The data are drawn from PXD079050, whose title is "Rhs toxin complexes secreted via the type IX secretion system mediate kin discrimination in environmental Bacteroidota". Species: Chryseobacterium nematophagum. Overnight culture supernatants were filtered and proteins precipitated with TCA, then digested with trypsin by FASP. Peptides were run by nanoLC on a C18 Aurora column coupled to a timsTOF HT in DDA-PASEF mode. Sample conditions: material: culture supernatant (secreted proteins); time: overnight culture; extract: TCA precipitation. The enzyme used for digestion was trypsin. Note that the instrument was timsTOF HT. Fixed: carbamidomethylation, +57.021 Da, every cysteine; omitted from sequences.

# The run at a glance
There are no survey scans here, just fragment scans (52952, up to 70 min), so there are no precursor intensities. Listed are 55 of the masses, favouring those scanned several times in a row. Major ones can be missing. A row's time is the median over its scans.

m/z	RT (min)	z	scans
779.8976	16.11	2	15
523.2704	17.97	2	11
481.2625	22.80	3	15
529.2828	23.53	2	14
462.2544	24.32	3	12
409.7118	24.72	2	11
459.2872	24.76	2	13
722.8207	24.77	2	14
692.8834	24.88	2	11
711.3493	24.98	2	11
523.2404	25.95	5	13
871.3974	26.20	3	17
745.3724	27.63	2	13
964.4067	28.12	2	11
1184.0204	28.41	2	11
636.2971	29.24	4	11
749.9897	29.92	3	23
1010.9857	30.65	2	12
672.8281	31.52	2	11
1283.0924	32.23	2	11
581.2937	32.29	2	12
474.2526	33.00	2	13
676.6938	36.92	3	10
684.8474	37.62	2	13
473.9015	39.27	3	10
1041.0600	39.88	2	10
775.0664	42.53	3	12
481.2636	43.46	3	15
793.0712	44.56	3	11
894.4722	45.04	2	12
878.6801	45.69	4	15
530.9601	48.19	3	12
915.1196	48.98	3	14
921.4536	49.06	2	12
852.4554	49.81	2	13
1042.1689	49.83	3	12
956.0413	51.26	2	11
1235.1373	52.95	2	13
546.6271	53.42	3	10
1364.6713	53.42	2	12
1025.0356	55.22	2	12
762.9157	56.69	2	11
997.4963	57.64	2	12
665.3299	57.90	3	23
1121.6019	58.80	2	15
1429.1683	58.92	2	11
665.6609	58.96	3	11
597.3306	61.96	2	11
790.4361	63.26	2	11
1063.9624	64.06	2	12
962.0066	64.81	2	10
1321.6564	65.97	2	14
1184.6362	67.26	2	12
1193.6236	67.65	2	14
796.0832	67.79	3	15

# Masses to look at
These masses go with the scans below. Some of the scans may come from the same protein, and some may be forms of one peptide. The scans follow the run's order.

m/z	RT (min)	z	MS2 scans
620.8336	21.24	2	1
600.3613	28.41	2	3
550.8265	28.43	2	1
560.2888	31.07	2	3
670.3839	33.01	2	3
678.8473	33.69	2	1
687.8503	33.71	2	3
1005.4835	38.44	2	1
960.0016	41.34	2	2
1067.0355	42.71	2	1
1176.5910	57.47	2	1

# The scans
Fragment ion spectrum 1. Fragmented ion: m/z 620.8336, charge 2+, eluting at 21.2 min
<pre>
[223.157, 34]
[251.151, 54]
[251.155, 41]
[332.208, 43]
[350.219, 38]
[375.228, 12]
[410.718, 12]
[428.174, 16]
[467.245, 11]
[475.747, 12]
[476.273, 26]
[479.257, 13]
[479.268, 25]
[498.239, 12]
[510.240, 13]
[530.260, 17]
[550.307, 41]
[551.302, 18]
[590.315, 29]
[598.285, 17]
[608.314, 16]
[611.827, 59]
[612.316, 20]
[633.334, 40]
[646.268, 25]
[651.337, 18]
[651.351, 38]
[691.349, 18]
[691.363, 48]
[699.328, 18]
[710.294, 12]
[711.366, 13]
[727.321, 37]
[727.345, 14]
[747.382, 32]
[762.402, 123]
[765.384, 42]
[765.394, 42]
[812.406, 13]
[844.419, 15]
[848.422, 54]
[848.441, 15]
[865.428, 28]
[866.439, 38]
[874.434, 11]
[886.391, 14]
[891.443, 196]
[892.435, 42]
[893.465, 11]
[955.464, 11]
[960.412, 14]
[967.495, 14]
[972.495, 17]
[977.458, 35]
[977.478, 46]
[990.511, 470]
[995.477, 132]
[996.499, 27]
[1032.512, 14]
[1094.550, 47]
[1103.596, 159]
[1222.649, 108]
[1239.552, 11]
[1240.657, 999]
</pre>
What each peak is:
375.228  y(3) +EVK
476.273  y(4) +T
590.315  y(5) +N
691.363  y(6) +T
762.402  y(7) +A
891.443  y(8) +E
990.511  y(9) +V
1103.596  y(10) +L
251.151  b(2) +HL
350.219  b(3) +V
479.257  b(4) +E
651.351  b(6) +AT
765.394  b(7) +N
866.439  b(8) +T
995.477  b(9) +E
498.239  b(9)++
1094.550  b(10) +V
972.495  y(9)-H2O
332.208  b(3)-H2O
633.334  b(6)-H2O
747.382  b(7)-H2O
848.422  b(8)-H2O
977.478  b(9)-H2O
223.157  a(2)
611.827  prec-H2O++
612.316  prec-NH3++
1240.657  prec
Peptide call: HLVEATNTEVK, 0.99
Source protein: T9SS C-terminal target domain-containing protein (D1632_04965, A0A3M7LFJ5)

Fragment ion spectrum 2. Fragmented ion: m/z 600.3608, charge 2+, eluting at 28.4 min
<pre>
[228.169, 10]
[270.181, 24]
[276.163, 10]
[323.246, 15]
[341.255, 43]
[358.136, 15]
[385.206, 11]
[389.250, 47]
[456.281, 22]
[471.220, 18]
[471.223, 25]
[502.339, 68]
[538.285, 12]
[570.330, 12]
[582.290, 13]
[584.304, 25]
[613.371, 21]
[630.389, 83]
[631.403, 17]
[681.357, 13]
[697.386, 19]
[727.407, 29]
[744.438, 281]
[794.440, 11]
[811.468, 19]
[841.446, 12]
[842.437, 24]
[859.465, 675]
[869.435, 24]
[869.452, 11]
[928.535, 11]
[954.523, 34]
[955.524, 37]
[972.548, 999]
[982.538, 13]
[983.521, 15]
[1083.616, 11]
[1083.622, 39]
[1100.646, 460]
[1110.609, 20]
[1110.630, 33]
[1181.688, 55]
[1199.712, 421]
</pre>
What each peak is:
276.163  y(2) +TR
389.250  y(3) +I
502.339  y(4) +I
630.389  y(5) +Q
744.438  y(6) +N
859.465  y(7) +D
972.548  y(8) +I
1100.646  y(9) +K
228.169  b(2) +VK
341.255  b(3) +I
456.281  b(4) +D
570.330  b(5) +N
811.468  b(7) +QI
613.371  y(5)-NH3
727.407  y(6)-NH3
841.446  y(7)-H2O
842.437  y(7)-NH3
954.523  y(8)-H2O
955.524  y(8)-NH3
1083.616  y(9)-NH3
323.246  b(3)-H2O
681.357  b(6)-NH3
794.440  b(7)-NH3
1199.712  prec
358.136  int(DNQ)
471.220  int(IDNQ)
Peptide call: VKIDNQIITR, 0.99
Source protein: T9SS C-terminal target domain-containing protein (D1632_04965, A0A3M7LFJ5)

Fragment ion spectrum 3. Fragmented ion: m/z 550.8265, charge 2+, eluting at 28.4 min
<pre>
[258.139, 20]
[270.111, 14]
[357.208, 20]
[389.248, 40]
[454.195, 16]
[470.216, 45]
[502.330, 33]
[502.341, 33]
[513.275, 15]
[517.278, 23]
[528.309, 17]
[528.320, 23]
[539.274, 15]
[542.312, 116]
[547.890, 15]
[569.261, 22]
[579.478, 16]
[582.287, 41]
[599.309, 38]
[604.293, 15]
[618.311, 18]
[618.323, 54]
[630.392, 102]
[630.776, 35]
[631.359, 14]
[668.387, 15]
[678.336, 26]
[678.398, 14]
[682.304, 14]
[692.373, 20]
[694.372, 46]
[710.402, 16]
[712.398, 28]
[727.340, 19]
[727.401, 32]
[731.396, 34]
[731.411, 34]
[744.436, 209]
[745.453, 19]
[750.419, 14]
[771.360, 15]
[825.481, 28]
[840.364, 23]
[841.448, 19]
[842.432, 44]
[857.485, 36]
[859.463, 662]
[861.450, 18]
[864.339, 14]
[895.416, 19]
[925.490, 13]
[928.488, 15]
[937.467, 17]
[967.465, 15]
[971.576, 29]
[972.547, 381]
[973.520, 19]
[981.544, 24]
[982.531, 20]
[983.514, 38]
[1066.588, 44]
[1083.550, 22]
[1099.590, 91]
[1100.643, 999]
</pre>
Relative to scan 2, this peptide measures about 99.07 Da lighter. Shared peaks include that scan's y(3), y(4), y(5), y(6), y(7) and y(8). Shifted by that mass: that scan's b(4) to 357.208 (b(3) here), b(7) to 712.398 (b(6) here).
What each peak is:
389.248  y(3) +ITR
502.330  y(4) +I
630.392  y(5) +Q
744.436  y(6) +N
859.463  y(7) +D
972.547  y(8) +I
357.208  b(3) +KID
599.309  b(5) +NQ
712.398  b(6) +I
825.481  b(7) +I
727.401  y(6)-NH3
841.448  y(7)-H2O
842.432  y(7)-NH3
582.287  b(5)-NH3
542.312  prec-NH3++
1100.643  prec
Peptide call: KIDNQIITR, 0.99
Source protein: T9SS C-terminal target domain-containing protein (D1632_04965, A0A3M7LFJ5)

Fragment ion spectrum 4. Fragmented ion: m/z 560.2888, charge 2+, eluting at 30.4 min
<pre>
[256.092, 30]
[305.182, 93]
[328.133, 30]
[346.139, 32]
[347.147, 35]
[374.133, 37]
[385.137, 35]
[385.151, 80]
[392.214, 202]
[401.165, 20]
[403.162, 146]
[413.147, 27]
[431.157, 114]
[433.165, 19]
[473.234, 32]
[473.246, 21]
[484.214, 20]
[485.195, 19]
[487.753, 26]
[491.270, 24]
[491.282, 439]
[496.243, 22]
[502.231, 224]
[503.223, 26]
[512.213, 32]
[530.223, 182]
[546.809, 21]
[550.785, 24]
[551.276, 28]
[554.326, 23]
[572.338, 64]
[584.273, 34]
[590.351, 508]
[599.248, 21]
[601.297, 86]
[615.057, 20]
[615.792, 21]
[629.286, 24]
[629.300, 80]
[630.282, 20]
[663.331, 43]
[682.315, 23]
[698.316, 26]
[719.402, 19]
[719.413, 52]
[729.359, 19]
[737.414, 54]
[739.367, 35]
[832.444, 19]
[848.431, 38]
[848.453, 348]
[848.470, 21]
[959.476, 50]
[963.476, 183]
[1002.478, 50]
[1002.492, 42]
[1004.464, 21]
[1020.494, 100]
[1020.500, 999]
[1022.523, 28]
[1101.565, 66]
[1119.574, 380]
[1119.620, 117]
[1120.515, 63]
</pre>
What each peak is:
305.182  y(3) +SAK
392.214  y(4) +S
491.282  y(5) +V
590.351  y(6) +V
737.414  y(7) +F
848.453  y(8) +E(-h2o)
963.476  y(9) +D
1020.500  y(10) +G
530.223  b(5)
629.286  b(6) +V
572.338  y(6)-H2O
719.413  y(7)-H2O
473.234  y(9)-H2O++
1002.492  y(10)-H2O
512.213  b(5)-H2O
502.231  a(5)
601.297  a(6)
1119.574  prec
374.133  int(DE(-h2o)F)
431.157  int(GDE(-h2o)F)
Peptide call: VGDE(-h2o)FVVSSAK, 0.70 or VGD(-h2o)EFVVSSAK, 0.10 or something unlisted, 0.20
The site of the modification is ambiguous.
Source protein: T9SS C-terminal target domain-containing protein (D1632_04965, A0A3M7LFJ5)

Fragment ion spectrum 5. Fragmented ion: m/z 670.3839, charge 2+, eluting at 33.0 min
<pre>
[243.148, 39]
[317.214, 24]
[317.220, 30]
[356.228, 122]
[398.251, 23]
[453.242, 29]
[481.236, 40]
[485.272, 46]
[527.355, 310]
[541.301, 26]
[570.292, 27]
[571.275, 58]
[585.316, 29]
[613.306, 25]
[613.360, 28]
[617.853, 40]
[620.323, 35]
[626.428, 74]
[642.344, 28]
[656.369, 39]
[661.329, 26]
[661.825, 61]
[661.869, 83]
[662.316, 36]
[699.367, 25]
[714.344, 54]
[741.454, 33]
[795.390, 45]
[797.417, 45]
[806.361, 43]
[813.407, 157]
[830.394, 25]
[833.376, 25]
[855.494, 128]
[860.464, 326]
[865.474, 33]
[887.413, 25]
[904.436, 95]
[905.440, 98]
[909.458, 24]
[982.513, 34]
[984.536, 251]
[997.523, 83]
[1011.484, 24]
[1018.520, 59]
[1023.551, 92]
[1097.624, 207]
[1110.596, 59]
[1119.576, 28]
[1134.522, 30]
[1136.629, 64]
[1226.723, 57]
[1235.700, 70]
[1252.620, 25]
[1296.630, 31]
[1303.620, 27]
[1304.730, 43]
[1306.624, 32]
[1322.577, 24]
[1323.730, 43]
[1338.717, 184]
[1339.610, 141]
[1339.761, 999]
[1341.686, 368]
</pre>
What each peak is:
317.220  y(3) +IGK
527.355  y(5) +PI
626.428  y(6) +V
741.454  y(7) +D
855.494  y(8) +N
984.536  y(9) +E
1097.624  y(10) +I
613.360  y(11)++ +K
243.148  b(2) +NK
356.228  b(3) +I
485.272  b(4) +E
714.344  b(6) +ND
813.407  b(7) +V
1023.551  b(9) +PI
1136.629  b(10) +I
795.390  b(7)-H2O
661.869  prec-NH3++
1339.761  prec
Peptide call: NKIENDVPIIGK, 0.99
Source protein: M1 family peptidase (D1632_12175, A0A3M7L8N3)

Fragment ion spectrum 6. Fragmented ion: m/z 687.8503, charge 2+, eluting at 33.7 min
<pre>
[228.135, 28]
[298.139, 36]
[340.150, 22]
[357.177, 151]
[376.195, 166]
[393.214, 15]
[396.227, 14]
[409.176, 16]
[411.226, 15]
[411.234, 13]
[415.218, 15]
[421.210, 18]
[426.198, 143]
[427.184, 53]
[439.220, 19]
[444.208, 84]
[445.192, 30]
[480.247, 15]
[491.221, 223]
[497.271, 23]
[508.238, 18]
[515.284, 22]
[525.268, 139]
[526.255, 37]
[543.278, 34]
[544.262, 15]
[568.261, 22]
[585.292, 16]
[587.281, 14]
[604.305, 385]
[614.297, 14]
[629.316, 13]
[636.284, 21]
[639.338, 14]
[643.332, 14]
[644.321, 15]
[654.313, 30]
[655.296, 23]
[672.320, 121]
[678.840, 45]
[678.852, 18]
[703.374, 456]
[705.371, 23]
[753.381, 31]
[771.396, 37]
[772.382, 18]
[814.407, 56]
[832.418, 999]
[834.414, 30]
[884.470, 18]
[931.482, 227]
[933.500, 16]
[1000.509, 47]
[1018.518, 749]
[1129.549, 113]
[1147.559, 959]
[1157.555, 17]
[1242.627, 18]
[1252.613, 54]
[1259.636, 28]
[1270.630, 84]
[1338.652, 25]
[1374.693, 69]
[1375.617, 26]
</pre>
What each peak is:
376.195  y(4)
491.221  y(5) +D
604.305  y(6) +I
703.374  y(7) +V
832.418  y(8) +E
931.482  y(9) +V
1018.518  y(10) +S
1147.559  y(11) +E
228.135  b(2) +NI
357.177  b(3) +E
444.208  b(4) +S
543.278  b(5) +V
672.320  b(6) +E
771.396  b(7) +V
884.470  b(8) +I
587.281  y(6)-NH3
814.407  y(8)-H2O
1000.509  y(10)-H2O
1129.549  y(11)-H2O
1242.627  y(12)-H2O
340.150  b(3)-NH3
426.198  b(4)-H2O
427.184  b(4)-NH3
525.268  b(5)-H2O
526.255  b(5)-NH3
654.313  b(6)-H2O
655.296  b(6)-NH3
753.381  b(7)-H2O
515.284  a(5)
644.321  a(6)
678.840  prec-H2O++
1374.693  prec
415.218  int(SVEV)
445.192  int(ESVE)
Peptide call: NIESVEVIDGSGR, 0.99
Source protein: T9SS C-terminal target domain-containing protein (D1632_04965, A0A3M7LFJ5)

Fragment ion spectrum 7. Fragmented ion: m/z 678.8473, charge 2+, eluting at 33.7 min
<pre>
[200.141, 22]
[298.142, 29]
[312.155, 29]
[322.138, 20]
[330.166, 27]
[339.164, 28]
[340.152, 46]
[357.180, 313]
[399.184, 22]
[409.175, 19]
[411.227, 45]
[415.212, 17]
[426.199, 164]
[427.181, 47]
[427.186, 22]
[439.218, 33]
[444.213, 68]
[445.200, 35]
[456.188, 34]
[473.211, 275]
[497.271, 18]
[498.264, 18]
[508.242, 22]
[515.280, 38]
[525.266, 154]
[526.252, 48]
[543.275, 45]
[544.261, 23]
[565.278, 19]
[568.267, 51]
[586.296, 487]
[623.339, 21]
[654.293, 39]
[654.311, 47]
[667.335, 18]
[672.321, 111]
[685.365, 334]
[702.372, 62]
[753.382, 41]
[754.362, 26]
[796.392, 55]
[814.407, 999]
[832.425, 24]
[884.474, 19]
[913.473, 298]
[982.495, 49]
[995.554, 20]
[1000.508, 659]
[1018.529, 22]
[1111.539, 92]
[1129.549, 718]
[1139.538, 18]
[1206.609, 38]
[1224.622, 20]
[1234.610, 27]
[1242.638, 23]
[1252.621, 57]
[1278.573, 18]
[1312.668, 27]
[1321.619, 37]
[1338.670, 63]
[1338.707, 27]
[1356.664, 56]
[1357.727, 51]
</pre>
What each peak is:
473.211  y(5)
586.296  y(6) +I
685.365  y(7) +V
814.407  y(8) +E
913.473  y(9) +V
1000.508  y(10) +S
1129.549  y(11) +E
565.278  y(11)++
1242.638  y(12) +I
357.180  b(3) +NIE
444.213  b(4) +S
543.275  b(5) +V
672.321  b(6) +E
884.474  b(8) +VI
456.188  y(5)-NH3
796.392  y(8)-H2O
982.495  y(10)-H2O
1111.539  y(11)-H2O
1224.622  y(12)-H2O
339.164  b(3)-H2O
340.152  b(3)-NH3
426.199  b(4)-H2O
427.181  b(4)-NH3
525.266  b(5)-H2O
526.252  b(5)-NH3
654.311  b(6)-H2O
753.382  b(7)-H2O
754.362  b(7)-NH3
200.141  a(2)
515.280  a(5)
312.155  int(IES-H2O)
330.166  int(IES)
Peptide call: NIESVEVIDGS(-h2o)GR, 0.45 or NIESVEVID(-h2o)GSGR, 0.40 or something unlisted, 0.15
The site of the modification is ambiguous.
Source protein: T9SS C-terminal target domain-containing protein (D1632_04965, A0A3M7LFJ5)

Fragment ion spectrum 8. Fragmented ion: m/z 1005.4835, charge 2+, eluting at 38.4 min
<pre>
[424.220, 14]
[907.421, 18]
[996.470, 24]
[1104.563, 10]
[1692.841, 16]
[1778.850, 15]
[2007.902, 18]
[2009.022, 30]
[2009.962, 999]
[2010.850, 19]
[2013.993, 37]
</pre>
What each peak is:
424.220  y(3) +NYK
1692.841  y(13)
996.470  prec-H2O++
2009.962  prec
Peptide call: ETSPVEFDKNYYINYK, 0.60 or something unlisted, 0.40
Source protein: M1 family peptidase (D1632_12175, A0A3M7L8N3), if the peptide is right

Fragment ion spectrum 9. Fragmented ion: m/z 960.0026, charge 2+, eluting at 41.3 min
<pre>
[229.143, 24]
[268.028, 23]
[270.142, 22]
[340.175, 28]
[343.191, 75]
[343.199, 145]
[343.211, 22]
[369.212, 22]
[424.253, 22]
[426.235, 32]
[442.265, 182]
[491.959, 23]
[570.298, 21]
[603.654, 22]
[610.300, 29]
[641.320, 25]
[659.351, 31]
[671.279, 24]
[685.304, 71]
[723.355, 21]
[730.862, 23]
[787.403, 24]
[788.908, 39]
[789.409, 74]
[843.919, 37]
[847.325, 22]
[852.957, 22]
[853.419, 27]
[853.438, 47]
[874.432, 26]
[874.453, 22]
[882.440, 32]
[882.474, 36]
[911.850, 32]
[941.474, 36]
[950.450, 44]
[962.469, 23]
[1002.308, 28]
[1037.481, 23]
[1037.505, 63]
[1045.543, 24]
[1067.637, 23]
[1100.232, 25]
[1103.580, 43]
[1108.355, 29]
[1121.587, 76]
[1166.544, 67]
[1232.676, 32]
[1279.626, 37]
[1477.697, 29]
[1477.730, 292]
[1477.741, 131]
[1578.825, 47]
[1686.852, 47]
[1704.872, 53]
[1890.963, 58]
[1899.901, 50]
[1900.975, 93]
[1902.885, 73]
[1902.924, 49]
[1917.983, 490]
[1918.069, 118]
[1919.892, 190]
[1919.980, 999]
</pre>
What each peak is:
659.351  y(6)
787.403  y(7) +Q
874.432  y(8) +S
1037.505  y(9) +Y
1166.544  y(10) +E
1279.626  y(11) +L
1477.730  y(13) +PT
788.908  y(14)++ +V
1704.872  y(15) +Q
343.199  b(3) +TIQ
442.265  b(4) +V
1045.543  b(9)
730.862  y(13)-NH3++
1686.852  y(15)-H2O
843.919  y(15)-H2O++
424.253  b(4)-H2O
426.235  int(QVPT)
789.409  y(14)++ M+1
Peptide call: TIQVPTLEYSQNGNNLK, 0.99
Source protein: M1 family peptidase (D1632_12175, A0A3M7L8N3)

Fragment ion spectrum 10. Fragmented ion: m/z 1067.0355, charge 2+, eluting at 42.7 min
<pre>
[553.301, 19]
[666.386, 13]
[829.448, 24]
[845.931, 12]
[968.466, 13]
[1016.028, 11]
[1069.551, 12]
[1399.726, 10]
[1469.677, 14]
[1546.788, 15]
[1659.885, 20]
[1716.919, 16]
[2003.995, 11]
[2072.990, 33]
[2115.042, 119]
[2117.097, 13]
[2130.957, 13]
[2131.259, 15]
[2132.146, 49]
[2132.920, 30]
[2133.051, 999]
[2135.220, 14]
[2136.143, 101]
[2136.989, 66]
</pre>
What each peak is:
553.301  y(4)
666.386  y(5) +L
829.448  y(6) +Y
1399.726  y(12)
1546.788  y(13) +F
1659.885  y(14) +L
1716.919  y(15) +G
2003.995  y(18) +GTE
2133.051  prec
Peptide call: EGTEGLFSNGQAIYLYDKK, 0.90
Source protein: T9SS C-terminal target domain-containing protein (D1632_04965, A0A3M7LFJ5)

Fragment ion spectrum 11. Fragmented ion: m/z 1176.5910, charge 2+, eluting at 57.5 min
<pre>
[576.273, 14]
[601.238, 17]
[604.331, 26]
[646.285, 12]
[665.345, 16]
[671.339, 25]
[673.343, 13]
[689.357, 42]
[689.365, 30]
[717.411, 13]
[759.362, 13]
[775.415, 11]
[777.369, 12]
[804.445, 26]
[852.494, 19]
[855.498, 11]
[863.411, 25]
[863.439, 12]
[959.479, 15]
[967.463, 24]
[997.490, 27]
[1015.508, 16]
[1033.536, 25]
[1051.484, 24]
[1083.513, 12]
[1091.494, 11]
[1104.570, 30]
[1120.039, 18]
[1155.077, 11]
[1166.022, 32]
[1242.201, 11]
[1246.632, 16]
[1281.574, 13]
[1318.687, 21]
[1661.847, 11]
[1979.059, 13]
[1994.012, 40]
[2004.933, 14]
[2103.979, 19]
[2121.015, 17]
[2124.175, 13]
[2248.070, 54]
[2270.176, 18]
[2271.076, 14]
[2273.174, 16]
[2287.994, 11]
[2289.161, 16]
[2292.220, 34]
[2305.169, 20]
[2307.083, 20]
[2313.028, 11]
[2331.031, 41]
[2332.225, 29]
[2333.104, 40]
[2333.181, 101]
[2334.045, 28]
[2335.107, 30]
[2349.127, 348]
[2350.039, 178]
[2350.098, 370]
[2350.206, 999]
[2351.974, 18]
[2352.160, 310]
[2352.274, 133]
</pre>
What each peak is:
604.331  y(6)
717.411  y(7) +I
804.445  y(8) +S
1104.570  y(10) +NW
1246.632  y(12) +AA
1661.847  y(17)
777.369  b(7)
759.362  b(7)-H2O
Peptide call: FNSIN(deam)ISSGIAAANWSIDTGALK with an M+1 precursor, 0.40 or FN(deam)SINISSGIAAANWSIDTGALK with an M+1 precursor, 0.30 or FN(deam)SIN(deam)ISSGIAAANWSIDTGALK, 0.10 or something unlisted, 0.20
Either deamidation, or the instrument picked a heavier isotope.
Source protein: T9SS C-terminal target domain-containing protein (D1632_04965, A0A3M7LFJ5), if the peptide is right

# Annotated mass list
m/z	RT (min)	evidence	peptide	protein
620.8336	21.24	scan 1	HLVEATNTEVK	T9SS C-terminal target domain-containing protein (A0A3M7LFJ5)
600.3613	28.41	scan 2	VKIDNQIITR	T9SS C-terminal target domain-containing protein (A0A3M7LFJ5)
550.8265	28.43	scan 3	KIDNQIITR	T9SS C-terminal target domain-containing protein (A0A3M7LFJ5)
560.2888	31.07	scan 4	VGDE(-h2o)FVVSSAK (site uncertain)	T9SS C-terminal target domain-containing protein (A0A3M7LFJ5)
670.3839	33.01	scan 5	NKIENDVPIIGK	M1 family peptidase (A0A3M7L8N3)
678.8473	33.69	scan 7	NIESVEVIDGS(-h2o)GR (site uncertain)	T9SS C-terminal target domain-containing protein (A0A3M7LFJ5)
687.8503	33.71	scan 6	NIESVEVIDGSGR	T9SS C-terminal target domain-containing protein (A0A3M7LFJ5)
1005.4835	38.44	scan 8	ETSPVEFDKNYYINYK (uncertain)	M1 family peptidase (A0A3M7L8N3), if the peptide is right
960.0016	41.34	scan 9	TIQVPTLEYSQNGNNLK	M1 family peptidase (A0A3M7L8N3)
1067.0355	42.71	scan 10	EGTEGLFSNGQAIYLYDKK	T9SS C-terminal target domain-containing protein (A0A3M7LFJ5)
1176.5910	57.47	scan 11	FNSIN(deam)ISSGIAAANWSIDTGALK with an M+1 precursor (only a guess)	T9SS C-terminal target domain-containing protein (A0A3M7LFJ5), if the peptide is right

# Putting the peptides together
- Scans 1, 2, 3, 4, 6, 7 and 10: 6 peptides of T9SS C-terminal target domain-containing protein (D1632_04965, A0A3M7LFJ5). These scans cover residues 673-691, 730-740, 744-767 and 793-802 of its 806 residues. Scan 11 may belong here too.
- Scans 5 and 9: 2 peptides of M1 family peptidase (D1632_12175, A0A3M7L8N3). These scans cover residues 388-399 and 474-490 of its 542 residues. Scan 8 may belong here too.